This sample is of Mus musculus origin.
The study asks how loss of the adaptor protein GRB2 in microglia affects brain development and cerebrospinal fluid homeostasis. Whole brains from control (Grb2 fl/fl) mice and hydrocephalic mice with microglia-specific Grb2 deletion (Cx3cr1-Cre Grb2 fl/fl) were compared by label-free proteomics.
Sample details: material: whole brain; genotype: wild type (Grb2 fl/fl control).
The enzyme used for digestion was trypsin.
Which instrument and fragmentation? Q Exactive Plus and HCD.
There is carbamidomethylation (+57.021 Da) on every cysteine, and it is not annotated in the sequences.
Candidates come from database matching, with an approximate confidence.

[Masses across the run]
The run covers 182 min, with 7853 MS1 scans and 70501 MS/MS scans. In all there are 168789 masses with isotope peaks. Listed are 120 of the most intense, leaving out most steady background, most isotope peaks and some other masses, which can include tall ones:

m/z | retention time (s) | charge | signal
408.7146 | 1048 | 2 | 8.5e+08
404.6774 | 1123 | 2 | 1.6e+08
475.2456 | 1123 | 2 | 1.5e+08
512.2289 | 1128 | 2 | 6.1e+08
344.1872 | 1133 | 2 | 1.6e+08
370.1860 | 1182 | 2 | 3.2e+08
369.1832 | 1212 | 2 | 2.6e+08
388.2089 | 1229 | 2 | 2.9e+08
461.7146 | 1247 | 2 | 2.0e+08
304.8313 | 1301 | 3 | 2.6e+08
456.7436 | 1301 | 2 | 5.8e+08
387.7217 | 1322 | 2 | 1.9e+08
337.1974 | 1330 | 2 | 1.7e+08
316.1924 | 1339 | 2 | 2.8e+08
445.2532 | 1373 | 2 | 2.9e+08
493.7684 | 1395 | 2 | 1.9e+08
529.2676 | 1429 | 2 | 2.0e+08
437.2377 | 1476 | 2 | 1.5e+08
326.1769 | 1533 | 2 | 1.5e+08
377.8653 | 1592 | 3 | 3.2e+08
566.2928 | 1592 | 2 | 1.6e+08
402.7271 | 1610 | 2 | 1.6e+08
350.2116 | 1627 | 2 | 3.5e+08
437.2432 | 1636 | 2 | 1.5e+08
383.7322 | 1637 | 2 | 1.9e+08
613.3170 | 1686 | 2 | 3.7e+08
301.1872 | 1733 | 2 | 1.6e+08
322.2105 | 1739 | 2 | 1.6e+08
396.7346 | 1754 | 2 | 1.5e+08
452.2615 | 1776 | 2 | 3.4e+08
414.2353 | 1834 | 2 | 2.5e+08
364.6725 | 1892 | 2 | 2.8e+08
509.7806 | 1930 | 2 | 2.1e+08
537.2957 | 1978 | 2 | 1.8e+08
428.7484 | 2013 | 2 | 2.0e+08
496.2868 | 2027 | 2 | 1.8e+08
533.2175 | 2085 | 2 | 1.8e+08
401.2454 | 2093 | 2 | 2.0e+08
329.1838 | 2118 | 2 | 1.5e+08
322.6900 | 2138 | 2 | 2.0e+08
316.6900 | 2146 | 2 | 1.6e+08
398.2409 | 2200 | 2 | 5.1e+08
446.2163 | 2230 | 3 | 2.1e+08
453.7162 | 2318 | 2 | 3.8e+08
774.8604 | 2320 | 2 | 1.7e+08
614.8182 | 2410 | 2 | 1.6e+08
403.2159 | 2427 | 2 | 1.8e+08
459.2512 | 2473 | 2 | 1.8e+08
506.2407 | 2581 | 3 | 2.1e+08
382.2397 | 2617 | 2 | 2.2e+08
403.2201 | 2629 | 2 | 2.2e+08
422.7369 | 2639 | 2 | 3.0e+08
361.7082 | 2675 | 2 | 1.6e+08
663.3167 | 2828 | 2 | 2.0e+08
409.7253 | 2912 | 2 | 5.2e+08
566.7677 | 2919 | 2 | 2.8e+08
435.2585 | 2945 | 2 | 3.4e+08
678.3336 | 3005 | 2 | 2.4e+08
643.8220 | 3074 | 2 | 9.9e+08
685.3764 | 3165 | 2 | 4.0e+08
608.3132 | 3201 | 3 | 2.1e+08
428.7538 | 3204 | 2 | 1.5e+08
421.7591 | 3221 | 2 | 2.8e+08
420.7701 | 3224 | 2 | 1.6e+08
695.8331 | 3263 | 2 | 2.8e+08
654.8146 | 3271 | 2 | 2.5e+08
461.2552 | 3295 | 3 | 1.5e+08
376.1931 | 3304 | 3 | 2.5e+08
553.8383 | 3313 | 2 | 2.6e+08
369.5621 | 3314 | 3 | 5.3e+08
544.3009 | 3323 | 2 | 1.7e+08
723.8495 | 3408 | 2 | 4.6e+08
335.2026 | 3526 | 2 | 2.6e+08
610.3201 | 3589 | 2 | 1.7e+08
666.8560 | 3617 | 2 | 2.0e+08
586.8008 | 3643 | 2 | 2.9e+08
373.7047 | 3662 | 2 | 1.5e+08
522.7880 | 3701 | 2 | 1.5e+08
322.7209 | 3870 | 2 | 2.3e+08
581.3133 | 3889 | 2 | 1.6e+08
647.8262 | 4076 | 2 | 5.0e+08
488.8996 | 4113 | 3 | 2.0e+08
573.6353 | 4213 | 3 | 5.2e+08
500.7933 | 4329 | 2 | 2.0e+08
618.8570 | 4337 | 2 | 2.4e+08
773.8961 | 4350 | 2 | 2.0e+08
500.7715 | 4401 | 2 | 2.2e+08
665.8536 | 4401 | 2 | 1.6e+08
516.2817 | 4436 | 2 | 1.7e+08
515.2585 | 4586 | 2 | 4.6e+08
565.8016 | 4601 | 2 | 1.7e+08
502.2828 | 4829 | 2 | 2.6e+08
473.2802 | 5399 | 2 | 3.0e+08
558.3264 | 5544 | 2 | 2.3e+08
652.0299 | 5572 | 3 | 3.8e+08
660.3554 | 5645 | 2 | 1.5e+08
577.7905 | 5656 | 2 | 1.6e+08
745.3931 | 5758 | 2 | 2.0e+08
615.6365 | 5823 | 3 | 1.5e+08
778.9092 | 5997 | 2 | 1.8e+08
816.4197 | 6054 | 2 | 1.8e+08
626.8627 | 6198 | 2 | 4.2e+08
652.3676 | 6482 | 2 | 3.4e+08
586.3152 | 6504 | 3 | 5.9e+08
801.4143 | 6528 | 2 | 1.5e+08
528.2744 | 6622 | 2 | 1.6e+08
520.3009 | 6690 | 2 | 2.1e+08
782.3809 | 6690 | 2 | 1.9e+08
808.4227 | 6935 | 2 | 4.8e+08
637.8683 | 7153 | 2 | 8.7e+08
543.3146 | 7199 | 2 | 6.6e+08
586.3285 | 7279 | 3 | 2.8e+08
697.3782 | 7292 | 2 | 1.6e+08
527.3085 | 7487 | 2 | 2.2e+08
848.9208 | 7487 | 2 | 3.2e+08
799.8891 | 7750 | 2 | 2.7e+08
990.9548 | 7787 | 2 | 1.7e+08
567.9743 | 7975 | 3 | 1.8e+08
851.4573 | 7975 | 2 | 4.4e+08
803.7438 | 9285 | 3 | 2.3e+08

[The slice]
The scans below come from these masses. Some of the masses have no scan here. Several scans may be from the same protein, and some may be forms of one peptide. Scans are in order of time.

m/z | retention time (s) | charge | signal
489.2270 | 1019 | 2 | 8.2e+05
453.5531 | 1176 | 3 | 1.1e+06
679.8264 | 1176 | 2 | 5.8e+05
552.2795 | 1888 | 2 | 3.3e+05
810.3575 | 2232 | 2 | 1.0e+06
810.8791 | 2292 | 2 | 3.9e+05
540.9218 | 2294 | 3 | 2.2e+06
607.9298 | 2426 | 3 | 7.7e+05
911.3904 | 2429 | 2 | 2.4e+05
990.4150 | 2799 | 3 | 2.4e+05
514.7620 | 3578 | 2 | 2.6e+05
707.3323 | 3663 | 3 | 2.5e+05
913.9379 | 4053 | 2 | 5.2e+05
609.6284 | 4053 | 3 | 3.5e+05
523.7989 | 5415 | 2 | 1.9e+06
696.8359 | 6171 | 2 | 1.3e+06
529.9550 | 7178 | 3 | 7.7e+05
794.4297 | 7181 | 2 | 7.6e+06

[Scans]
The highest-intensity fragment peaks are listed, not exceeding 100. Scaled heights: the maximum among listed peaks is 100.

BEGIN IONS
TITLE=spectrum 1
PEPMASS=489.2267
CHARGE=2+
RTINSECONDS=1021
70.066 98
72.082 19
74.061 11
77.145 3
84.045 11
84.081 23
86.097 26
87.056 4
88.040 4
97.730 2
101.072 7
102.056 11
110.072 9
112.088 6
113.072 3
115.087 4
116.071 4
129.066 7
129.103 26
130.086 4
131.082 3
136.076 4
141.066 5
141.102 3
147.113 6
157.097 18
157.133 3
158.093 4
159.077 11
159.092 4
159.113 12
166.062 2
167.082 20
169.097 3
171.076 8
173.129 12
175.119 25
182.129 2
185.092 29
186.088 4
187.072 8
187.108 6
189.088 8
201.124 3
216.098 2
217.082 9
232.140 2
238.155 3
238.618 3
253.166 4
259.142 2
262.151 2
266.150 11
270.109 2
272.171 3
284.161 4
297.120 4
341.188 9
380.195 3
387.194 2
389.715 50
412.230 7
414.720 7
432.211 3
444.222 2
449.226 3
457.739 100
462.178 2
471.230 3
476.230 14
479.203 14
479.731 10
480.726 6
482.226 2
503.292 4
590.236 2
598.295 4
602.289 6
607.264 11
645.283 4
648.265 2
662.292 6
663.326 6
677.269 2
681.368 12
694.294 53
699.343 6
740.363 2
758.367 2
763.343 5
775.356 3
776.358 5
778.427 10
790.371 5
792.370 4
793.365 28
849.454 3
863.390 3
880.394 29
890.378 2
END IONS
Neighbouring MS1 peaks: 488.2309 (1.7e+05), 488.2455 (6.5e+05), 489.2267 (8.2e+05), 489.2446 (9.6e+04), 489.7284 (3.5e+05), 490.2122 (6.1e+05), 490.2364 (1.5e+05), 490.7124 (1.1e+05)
Putative peptide: PSVSQGCSR - 99%
What each peak is: imm. P 70.066, imm. V 72.082, imm. Q-NH3 84.045, imm. Q 101.072, imm. R-NH3 112.088, a2 157.097, y1-NH3 158.093, b2-H2O 167.082, y1 175.119, b2 185.092, y2 262.151, b3-H2O 266.150, b3 284.161, y4-NH3 462.178, y4 479.203, b5-NH3 482.226, y5-NH3 590.236, y5 607.264, y6-NH3 677.269, y6 694.294, y7-H2O 775.356, y7 793.365, y8 880.394

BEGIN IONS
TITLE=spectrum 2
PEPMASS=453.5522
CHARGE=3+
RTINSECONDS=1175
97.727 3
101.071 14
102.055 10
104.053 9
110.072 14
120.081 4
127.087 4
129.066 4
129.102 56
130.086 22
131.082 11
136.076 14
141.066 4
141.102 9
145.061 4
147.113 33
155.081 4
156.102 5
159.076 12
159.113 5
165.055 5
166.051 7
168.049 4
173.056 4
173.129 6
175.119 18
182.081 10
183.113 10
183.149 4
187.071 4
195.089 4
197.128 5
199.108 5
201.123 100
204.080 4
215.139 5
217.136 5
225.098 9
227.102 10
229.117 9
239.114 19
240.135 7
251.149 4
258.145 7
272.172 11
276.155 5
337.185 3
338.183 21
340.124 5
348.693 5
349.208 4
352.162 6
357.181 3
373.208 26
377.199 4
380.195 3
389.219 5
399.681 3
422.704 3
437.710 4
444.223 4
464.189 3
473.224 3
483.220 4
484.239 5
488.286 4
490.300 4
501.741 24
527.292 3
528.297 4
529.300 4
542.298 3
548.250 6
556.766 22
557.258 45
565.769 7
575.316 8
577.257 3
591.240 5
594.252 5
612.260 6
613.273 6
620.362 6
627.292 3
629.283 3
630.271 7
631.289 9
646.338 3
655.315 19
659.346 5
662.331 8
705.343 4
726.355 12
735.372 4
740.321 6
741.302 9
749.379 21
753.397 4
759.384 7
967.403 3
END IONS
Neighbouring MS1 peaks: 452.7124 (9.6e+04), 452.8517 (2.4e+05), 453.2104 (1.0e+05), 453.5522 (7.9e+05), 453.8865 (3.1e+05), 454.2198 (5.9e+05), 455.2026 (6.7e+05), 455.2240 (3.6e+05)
Putative peptide: DLQGGEKEEPEK - 99%
What each peak is: imm. Q 101.071, imm. E 102.055, y1-H2O 129.102, y1-NH3 130.086, y1 147.113, a2 201.123, b2 229.117, y2-H2O 258.145, y2 276.155, b3 357.181, y3 373.208, y6^2 380.195, y8^2 473.224, y4-H2O 484.239, y9^2 501.741, y10-H2O^2 556.766, y10-NH3^2 557.258, y10^2 565.769, y5-H2O 613.273, y5 631.289, y6 759.384

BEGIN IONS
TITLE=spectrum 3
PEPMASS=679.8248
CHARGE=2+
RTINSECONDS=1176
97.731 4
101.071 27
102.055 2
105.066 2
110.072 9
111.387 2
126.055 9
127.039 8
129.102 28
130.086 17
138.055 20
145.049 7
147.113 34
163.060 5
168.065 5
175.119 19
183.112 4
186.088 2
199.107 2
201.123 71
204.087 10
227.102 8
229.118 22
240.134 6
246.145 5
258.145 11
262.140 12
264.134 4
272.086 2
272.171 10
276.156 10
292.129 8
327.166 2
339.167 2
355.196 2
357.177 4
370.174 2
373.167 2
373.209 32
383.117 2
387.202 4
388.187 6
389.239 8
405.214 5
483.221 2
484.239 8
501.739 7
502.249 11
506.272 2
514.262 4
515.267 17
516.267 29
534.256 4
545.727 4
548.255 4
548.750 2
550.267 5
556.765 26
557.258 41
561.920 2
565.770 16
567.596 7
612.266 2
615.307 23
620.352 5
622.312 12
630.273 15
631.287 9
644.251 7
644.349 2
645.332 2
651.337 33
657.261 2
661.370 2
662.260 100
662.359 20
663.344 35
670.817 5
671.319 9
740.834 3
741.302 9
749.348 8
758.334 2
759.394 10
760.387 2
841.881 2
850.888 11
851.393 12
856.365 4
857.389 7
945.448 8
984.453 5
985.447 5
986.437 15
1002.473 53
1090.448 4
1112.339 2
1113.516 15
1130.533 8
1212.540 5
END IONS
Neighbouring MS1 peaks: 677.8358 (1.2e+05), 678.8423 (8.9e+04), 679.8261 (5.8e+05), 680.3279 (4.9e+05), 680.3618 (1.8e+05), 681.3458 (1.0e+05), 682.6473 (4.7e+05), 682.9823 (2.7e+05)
Same neutral mass as scan 2, at another charge and at about the same time. Recurring here: scan 2's b3, y1, y2, y3, y5, y6, y9^2 and y10^2.
Putative peptide: DLQGGEKEEPEK - 99%
What each peak is: imm. Q 101.071, imm. E 102.055, y1-H2O 129.102, y1-NH3 130.086, y1 147.113, internal-QG 186.088, internal-EP-CO 199.107, a2 201.123, internal-EP 227.102, b2 229.118, y2-H2O 258.145, y2 276.156, b3-H2O 339.167, y3-H2O 355.196, b3 357.177, y3 373.209, y4-H2O 484.239, y9^2 501.739, y4 502.249, y10-H2O^2 556.765, y10-NH3^2 557.258, y10^2 565.770, y11^2 622.312, y5 631.287, precursor-H2O^2 670.817, precursor-NH3^2 671.319, y6 759.394, b8 857.389, y8 945.448, y9-H2O 984.453, y9-NH3 985.447, b9 986.437, y9 1002.473, y10-NH3 1113.516, y10 1130.533, b11 1212.540

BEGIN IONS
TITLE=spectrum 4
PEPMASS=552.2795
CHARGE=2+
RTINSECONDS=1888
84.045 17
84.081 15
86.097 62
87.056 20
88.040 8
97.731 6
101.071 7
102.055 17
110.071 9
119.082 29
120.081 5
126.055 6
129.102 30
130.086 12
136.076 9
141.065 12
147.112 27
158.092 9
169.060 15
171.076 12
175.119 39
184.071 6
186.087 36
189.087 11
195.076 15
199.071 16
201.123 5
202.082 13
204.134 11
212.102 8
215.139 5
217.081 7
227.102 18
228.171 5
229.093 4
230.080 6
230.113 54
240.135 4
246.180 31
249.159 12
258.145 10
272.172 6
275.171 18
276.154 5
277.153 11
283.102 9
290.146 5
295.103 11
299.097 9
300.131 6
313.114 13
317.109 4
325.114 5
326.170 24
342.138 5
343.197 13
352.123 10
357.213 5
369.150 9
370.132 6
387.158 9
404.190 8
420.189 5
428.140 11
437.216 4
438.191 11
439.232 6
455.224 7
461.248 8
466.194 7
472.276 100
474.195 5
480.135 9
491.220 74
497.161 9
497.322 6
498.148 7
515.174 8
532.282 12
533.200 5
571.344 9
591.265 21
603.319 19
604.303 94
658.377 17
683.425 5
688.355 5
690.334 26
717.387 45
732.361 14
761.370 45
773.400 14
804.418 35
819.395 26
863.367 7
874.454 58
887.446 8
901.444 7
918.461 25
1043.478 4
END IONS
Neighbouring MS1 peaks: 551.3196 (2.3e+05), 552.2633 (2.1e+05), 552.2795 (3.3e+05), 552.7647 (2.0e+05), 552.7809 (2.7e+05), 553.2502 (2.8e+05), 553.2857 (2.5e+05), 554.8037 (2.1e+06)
Putative peptide: ANNSLISNDR - 90%
What each peak is: imm. L/I 86.097, imm. N 87.056, imm. D 88.040, a2 158.092, b2-NH3 169.060, y1 175.119, b2 186.087, b3-NH3 283.102, y2 290.146, internal-SND-H2O 299.097, b3 300.131, internal-SND 317.109, b4-H2O 369.150, b4-NH3 370.132, b4 387.158, y3 404.190, y4-NH3 474.195, y4 491.220, y5 604.303, y6 717.387, y7 804.418, y8-NH3 901.444, y8 918.461

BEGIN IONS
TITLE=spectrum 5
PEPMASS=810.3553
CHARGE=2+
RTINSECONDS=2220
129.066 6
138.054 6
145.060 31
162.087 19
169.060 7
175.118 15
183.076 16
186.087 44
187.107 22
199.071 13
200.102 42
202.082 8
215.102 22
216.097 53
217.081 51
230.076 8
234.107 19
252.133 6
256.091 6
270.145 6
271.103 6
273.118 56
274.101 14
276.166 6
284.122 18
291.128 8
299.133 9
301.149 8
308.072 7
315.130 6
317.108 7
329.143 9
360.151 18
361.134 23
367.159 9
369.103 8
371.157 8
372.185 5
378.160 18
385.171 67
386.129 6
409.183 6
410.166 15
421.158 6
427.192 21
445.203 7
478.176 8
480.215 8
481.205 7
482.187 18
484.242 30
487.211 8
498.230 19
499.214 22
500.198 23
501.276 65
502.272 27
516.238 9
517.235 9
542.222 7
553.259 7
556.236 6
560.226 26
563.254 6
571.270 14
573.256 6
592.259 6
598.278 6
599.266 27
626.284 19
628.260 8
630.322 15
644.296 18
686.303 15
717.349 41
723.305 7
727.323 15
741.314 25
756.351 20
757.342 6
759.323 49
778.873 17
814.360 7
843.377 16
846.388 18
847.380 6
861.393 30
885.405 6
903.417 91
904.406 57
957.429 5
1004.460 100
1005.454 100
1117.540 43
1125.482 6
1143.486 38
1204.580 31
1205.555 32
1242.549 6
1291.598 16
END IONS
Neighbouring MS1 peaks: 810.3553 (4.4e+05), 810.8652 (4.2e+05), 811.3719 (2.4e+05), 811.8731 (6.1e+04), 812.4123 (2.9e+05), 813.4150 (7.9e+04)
Putative peptide: AQTGSAGADPTADVSGQS - 90%
What each peak is: b2-NH3 183.076, b2 200.102, y2-H2O 216.097, y2-NH3 217.081, y2 234.107, internal-PTA-H2O 252.133, internal-PTA 270.145, y3-H2O 273.118, y3-NH3 274.101, b3-NH3 284.122, y3 291.128, b3 301.149, internal-AGAD 315.130, y4-H2O 360.151, y4-NH3 361.134, internal-VSGQ 372.185, y4 378.160, internal-ADPT 385.171, b5-H2O 427.192, b5 445.203, b6-H2O 498.230, b6-NH3 499.214, b6 516.238, b7-NH3 556.236, internal-PTADVS 571.270, b7 573.256, y6 592.259, b8-H2O 626.284, b8 644.296, b9-H2O 741.314, b9 759.323, y9-H2O 843.377, y9 861.393, b11 957.429, b13-H2O 1125.482, b13 1143.486, b14 1242.549

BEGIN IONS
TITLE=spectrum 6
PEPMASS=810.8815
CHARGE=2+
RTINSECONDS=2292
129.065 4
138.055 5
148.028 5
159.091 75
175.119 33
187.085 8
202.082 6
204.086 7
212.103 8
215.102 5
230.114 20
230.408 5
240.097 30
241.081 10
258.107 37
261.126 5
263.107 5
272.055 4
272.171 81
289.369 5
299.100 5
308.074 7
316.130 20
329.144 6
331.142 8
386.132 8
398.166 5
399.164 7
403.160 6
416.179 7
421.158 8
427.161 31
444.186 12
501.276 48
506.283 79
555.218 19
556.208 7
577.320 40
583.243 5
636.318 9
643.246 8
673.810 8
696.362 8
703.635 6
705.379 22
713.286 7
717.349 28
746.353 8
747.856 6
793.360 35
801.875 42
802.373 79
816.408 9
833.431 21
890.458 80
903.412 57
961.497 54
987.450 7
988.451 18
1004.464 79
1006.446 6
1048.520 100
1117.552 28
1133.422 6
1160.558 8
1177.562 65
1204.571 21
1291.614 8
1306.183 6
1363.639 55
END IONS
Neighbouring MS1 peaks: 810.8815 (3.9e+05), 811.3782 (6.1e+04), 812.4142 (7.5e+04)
Putative peptide: QEWESAGQQAPHPR - 99%
What each peak is: internal-AG 129.065, imm. W 159.091, y1 175.119, a2 230.114, b2-H2O 240.097, b2-NH3 241.081, b2 258.107, y2 272.171, internal-EW 316.130, internal-WES 403.160, b3-NH3 427.161, b3 444.186, y4 506.283, b4-H2O 555.218, b4-NH3 556.208, y5 577.320, y12-NH3^2 673.810, y6 705.379, b6-H2O 713.286, precursor-H2O^2 801.875, precursor-NH3^2 802.373, y7-NH3 816.408, y7 833.431, y8 890.458, y9 961.497, y10 1048.520, y11-NH3 1160.558, y11 1177.562, y12 1363.639

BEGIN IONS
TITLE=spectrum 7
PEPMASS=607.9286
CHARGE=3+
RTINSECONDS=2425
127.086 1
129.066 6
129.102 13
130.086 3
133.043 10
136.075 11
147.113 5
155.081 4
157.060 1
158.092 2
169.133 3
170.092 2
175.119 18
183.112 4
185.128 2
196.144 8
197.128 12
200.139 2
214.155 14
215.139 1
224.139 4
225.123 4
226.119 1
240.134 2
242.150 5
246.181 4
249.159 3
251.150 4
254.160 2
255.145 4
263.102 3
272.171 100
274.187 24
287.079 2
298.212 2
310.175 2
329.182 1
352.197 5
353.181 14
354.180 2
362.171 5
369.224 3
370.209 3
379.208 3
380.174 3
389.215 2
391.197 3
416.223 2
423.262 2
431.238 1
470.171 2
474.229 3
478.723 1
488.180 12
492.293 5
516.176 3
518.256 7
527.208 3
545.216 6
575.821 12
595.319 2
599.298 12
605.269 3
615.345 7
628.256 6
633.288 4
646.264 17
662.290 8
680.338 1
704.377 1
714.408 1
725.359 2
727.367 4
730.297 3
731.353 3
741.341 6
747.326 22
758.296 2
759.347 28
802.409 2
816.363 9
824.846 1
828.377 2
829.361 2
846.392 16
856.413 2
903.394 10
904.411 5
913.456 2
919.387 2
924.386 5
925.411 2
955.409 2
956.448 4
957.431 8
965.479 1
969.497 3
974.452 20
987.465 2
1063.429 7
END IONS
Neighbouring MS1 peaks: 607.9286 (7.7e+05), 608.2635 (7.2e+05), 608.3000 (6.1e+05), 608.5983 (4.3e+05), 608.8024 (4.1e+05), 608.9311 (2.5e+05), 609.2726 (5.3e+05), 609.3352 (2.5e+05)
Putative peptide: KEDGDTICSGPGMSDPR - 99%
What each peak is: imm. C(cam) 133.043, y1-NH3 158.092, y1 175.119, b2-H2O 240.134, y2-H2O 254.160, y2-NH3 255.145, y2 272.171, b7^2 380.174, y4 474.229, internal-PGMSD 488.180, b5-H2O 527.208, b5 545.216, y5 605.269, b6-H2O 628.256, b6 646.264, y6 662.290, a7 731.353, b7-H2O 741.341, b7 759.347, y8 816.363, y9 903.394, b8 919.387, b10 1063.429

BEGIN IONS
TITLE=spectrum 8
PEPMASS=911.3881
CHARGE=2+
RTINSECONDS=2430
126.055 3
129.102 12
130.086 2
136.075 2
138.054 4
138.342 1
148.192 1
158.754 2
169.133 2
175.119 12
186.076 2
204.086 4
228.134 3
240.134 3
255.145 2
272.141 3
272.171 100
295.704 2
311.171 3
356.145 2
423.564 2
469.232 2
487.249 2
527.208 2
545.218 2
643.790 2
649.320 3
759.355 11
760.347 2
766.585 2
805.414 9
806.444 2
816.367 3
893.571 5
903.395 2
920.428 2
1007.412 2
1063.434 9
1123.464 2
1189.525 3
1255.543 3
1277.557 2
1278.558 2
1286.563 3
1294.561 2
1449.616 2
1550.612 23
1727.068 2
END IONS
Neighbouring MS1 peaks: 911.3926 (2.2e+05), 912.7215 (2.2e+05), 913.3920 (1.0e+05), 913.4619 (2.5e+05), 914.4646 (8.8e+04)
Same neutral mass as scan 7, in a different charge state and at about the same time. Recurring here: scan 7's b5, b7, b10, y1, y2, y8 and y9.
Putative peptide: KEDGDTICSGPGMSDPR - 99%
What each peak is: y1 175.119, b2-H2O 240.134, y2-NH3 255.145, y2 272.171, b3-NH3 356.145, b5-H2O 527.208, b5 545.218, b7 759.355, y8 816.367, y9 903.395, b10 1063.434, y12 1277.557, y12 13C 1278.558, y14 1449.616, b15 1550.612

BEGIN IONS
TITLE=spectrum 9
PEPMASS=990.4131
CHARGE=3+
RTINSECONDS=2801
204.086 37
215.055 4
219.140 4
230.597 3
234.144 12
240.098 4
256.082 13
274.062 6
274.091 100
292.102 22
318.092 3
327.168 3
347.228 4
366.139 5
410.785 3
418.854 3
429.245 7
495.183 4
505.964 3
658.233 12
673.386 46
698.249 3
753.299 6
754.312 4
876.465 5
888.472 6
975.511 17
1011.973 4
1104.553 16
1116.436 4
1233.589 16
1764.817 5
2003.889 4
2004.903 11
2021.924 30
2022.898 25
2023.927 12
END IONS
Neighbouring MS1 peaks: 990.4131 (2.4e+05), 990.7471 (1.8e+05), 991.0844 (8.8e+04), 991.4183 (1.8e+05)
Putative peptide: EQSDDTLEESSQPTQISK + O-linked sugar of composition HexNAc1Hex1NeuAc2 (+947.323 Da) (site open) - 90%
What each peak is: ox HexNAc 204.086, y2 234.144, b2-H2O 240.098, ox NeuAc-H2O 274.091, ox NeuAc 292.102, internal-SDD 318.092, internal-QPT 327.168, y3 347.228, ox HexHexNAc 366.139, b6-H2O 658.233, y6 673.386, y8 888.472, y9 975.511, y10 1104.553, b10-H2O 1116.436, y11 1233.589, y16 1764.817, Y0 2021.924

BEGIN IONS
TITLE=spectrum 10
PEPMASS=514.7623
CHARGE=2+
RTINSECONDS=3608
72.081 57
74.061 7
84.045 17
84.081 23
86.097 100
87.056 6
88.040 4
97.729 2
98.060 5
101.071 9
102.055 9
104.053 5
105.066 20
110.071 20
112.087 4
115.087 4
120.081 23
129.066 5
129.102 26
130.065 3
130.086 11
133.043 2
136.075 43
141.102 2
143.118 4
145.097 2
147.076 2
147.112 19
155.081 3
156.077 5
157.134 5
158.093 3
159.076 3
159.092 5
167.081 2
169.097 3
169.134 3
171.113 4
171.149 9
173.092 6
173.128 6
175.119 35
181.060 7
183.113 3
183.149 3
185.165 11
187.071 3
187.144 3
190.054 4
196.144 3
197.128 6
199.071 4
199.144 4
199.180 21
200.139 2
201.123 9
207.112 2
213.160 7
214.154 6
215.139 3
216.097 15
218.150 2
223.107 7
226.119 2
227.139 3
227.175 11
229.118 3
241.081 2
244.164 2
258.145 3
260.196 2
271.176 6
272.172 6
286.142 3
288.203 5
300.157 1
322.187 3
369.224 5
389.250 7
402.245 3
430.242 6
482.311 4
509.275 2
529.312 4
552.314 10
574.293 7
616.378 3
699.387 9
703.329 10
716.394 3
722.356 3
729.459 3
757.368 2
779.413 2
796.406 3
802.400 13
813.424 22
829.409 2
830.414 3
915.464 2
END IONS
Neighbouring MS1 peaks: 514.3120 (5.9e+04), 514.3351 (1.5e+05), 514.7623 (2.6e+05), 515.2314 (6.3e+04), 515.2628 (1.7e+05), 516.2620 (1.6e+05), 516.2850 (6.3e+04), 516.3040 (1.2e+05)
Putative peptide: SQNFYTLR - 99%
What each peak is: imm. T 74.061, imm. Q-NH3 84.045, imm. L/I 86.097, imm. N 87.056, imm. Q 101.071, imm. R-NH3 112.087, imm. F 120.081, imm. Y 136.075, y1-NH3 158.093, y1 175.119, b2-NH3 199.071, b2 216.097, y2-NH3 271.176, y2 288.203, y3 389.250, y4 552.314, y5 699.387, y6 813.424

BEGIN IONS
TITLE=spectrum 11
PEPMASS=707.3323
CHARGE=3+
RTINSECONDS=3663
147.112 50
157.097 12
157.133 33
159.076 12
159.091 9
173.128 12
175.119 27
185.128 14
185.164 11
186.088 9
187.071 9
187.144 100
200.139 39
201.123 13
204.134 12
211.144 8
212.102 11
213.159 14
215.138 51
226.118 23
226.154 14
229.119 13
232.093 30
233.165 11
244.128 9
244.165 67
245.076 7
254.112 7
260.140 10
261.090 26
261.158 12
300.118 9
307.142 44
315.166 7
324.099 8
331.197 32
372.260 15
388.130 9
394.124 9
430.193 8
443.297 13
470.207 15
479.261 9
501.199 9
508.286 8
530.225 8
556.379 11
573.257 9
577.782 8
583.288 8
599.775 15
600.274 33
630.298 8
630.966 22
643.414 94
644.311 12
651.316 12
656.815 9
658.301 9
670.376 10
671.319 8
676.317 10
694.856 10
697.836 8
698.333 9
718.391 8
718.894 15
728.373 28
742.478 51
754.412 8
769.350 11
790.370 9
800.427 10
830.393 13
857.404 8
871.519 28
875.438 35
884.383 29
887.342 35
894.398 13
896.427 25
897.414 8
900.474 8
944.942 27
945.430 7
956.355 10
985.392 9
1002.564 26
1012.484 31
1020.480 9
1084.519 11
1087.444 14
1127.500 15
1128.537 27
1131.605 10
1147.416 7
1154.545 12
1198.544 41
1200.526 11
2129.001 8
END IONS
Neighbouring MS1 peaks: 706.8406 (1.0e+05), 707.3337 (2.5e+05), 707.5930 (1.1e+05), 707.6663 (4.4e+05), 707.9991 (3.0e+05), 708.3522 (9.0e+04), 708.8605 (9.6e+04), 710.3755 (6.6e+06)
Putative peptide: SGSPSDNSGAEEMEVSLAKPK - 99%
What each peak is: y1 147.112, y2-H2O 226.154, b3 232.093, y2 244.165, internal-PSD 300.118, y3 372.260, y4 443.297, y5 556.379, y18^3 630.298, y6 643.414, y13^2 694.856, y7 742.478, y8 871.519, y17^2 896.427, y18^2 944.942, y9 1002.564, y10 1131.605

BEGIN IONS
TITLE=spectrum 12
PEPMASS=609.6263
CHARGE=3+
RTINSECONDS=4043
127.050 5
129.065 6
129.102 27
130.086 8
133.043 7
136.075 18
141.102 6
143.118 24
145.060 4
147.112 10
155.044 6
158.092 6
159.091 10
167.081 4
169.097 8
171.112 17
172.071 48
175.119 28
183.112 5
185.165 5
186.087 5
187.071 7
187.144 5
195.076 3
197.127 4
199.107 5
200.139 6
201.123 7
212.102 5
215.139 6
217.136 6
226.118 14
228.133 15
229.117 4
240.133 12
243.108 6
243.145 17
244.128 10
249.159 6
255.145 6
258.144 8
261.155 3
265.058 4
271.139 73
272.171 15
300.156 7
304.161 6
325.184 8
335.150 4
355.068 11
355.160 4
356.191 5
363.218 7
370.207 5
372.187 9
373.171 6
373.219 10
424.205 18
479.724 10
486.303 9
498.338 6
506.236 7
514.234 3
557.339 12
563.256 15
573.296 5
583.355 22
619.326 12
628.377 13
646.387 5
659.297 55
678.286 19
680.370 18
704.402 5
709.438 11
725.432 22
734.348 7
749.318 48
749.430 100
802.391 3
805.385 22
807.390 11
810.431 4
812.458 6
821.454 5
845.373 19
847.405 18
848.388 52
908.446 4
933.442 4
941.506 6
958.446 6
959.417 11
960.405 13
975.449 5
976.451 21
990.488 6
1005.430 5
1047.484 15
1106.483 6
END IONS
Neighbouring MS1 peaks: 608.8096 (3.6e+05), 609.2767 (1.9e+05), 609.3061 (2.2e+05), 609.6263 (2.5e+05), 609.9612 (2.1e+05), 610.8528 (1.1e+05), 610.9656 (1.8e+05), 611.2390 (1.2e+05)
Putative peptide: GLCSGPGAGEESPAATLPR - 85%
What each peak is: imm. C(cam) 133.043, a2 143.118, y1-NH3 158.092, b2 171.112, y1 175.119, y2-NH3 255.145, y2 272.171, y7^2 363.218, y4 486.303, y5 557.339, y6 628.377, y7 725.432, y8 812.458, y9 941.506

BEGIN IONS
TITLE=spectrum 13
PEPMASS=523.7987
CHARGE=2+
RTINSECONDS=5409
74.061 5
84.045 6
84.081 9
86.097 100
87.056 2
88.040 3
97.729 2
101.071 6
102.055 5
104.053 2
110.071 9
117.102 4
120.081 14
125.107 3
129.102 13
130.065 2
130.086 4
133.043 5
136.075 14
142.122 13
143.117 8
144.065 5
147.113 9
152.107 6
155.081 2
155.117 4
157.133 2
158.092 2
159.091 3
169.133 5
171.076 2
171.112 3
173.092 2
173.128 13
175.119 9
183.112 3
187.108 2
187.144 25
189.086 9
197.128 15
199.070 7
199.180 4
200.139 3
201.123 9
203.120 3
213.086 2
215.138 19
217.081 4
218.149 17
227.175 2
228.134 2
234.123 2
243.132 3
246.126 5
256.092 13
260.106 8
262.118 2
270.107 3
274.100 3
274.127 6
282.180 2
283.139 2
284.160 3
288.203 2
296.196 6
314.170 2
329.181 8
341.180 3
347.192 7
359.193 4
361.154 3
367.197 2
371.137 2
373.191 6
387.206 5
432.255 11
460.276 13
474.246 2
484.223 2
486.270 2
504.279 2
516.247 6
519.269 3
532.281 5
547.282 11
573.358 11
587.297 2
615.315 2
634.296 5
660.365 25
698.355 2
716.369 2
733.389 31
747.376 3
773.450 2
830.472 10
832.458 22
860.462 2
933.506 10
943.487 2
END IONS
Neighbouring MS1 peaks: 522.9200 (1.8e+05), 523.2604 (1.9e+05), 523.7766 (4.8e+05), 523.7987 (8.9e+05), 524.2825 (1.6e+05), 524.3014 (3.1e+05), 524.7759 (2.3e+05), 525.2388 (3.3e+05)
Putative peptide: LTVCILEAK - 99%
What each peak is: imm. T 74.061, imm. E-H2O 84.045, imm. K-NH3 84.081, imm. L/I 86.097, imm. E 102.055, y1-H2O 129.102, y1-NH3 130.086, imm. C(cam) 133.043, y1 147.113, a2 187.144, b2-H2O 197.128, internal-IL-CO 199.180, y2-H2O 200.139, y2-NH3 201.123, b2 215.138, y2 218.149, internal-IL 227.175, internal-LE 243.132, internal-VC 260.106, b3-H2O 296.196, internal-LEA 314.170, y3-H2O 329.181, y3 347.192, internal-TVC 361.154, y6^2 367.197, internal-VCI 373.191, internal-CIL 387.206, y4 460.276, internal-VCIL 486.270, internal-CILE 516.247, y5 573.358, y6-NH3 716.369, y6 733.389, y7 832.458, y8 933.506
Probable second peptide in the scan: STLIDALCR (2+, m/z 524.77): y1 175.119, b2 189.086, y4 519.269, y5 634.296, y6 747.376, y7 860.462

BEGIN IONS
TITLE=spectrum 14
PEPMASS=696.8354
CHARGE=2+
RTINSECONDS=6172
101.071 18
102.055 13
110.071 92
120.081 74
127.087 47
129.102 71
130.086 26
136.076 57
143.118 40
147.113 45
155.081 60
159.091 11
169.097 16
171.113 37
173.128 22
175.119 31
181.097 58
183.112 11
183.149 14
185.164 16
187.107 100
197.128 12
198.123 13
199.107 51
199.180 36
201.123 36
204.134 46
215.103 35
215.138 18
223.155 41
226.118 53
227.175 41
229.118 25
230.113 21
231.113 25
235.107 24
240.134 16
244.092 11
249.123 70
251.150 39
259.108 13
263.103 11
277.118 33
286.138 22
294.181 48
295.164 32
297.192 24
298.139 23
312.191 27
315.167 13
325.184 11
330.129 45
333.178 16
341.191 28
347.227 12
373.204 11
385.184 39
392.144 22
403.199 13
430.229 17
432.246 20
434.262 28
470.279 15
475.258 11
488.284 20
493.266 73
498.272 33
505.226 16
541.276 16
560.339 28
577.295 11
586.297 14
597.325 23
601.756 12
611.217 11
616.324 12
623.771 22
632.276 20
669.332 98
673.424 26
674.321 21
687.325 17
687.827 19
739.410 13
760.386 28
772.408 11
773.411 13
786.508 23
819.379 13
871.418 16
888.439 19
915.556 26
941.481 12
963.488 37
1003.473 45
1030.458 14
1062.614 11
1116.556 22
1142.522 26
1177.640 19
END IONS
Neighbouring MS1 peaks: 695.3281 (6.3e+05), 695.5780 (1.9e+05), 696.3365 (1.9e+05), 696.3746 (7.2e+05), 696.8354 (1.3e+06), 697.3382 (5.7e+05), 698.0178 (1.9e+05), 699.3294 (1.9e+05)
Putative peptide: EFLDQYYSSIK - 99%
What each peak is: imm. Q 101.071, a1 102.055, imm. F 120.081, y1-H2O 129.102, y1-NH3 130.086, imm. Y 136.076, y1 147.113, a2 249.123, b2-H2O 259.108, b2 277.118, y3 347.227, y4 434.262, b4 505.226, y5 597.325, precursor-H2O^2 687.827, y6 760.386, y7-NH3 871.418, y7 888.439, y8 1003.473, y9 1116.556

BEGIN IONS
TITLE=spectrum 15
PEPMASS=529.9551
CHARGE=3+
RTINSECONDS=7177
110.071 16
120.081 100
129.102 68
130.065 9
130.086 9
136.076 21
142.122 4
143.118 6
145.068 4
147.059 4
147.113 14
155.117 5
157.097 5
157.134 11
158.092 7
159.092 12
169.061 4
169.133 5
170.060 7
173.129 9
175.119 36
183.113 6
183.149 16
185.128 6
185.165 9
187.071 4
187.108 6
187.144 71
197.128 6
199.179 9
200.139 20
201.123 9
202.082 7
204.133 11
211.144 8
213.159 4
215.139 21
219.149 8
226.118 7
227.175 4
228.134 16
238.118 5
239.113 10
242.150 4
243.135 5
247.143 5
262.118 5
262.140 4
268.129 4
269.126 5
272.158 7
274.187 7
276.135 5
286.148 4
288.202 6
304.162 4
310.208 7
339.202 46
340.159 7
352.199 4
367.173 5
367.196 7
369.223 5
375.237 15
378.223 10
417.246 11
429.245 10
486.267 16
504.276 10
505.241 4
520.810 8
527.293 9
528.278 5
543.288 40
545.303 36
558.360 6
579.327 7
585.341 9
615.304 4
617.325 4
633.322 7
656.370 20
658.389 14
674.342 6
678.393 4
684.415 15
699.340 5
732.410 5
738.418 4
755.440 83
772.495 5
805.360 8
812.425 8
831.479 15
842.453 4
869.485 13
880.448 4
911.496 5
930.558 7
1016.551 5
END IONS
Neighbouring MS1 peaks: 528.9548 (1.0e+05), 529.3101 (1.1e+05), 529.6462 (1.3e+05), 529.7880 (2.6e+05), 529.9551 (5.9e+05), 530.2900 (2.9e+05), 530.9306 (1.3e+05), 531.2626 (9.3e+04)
Putative peptide: TIGVSNFNPLQIER - 99%
What each peak is: imm. F 120.081, y1-NH3 158.092, y1 175.119, a2 187.144, b2-H2O 197.128, b2 215.139, b3 272.158, y2-H2O 286.148, y2 304.162, internal-PLQ 339.202, y6-H2O^2 369.223, y6^2 378.223, y3 417.246, y4-H2O 527.293, y4-NH3 528.278, y4 545.303, y5 658.389, y6-NH3 738.418, y6 755.440, y7 869.485, y8 1016.551

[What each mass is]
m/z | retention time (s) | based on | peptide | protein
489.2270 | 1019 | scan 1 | PSVSQGCSR | Clasp2
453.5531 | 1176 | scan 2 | DLQGGEKEEPEK | Syt2
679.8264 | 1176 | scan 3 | DLQGGEKEEPEK | Syt2
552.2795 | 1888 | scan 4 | ANNSLISNDR | Nos1
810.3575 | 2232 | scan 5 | AQTGSAGADPTADVSGQS | Clasp2
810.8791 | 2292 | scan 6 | QEWESAGQQAPHPR | Dbnl
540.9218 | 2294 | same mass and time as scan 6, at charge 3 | QEWESAGQQAPHPR | Dbnl
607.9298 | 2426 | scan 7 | KEDGDTICSGPGMSDPR | Clasp2
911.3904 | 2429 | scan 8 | KEDGDTICSGPGMSDPR | Clasp2
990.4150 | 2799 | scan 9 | EQSDDTLEESSQPTQISK and O-linked sugar of composition HexNAc1Hex1NeuAc2 (+947.323 Da), position not fixed by the fragments | Sparcl1
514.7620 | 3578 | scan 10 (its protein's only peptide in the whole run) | SQNFYTLR | Irgm1 (rests on one peptide)
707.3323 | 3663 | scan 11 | SGSPSDNSGAEEMEVSLAKPK | Akt1
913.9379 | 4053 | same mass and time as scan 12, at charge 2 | GLCSGPGAGEESPAATLPR | Pgrmc2
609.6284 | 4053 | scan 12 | GLCSGPGAGEESPAATLPR | Pgrmc2
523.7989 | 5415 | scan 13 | LTVCILEAK | Syt2
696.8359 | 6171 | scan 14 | EFLDQYYSSIK | Nos1
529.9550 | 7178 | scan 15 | TIGVSNFNPLQIER | Akr1b1
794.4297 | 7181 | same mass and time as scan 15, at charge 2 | TIGVSNFNPLQIER | Akr1b1

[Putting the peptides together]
- Scans 1, 5, 7 and 8: 3 peptides of CLIP-associating protein 2 (Clasp2, Q8BRT1). These scans cover residues 528-536, 961-977 and 1269-1286 of its 1286 residues.
- Scans 2, 3 and 13: 2 peptides of Synaptotagmin-2 (Syt2, P46097). These scans cover residues 262-273 and 290-298 of its 422 residues.
- Scans 4 and 14: 2 peptides of Nitric oxide synthase 1 (Nos1, Q9Z0J4). These scans cover residues 360-370 and 953-962 of its 1429 residues.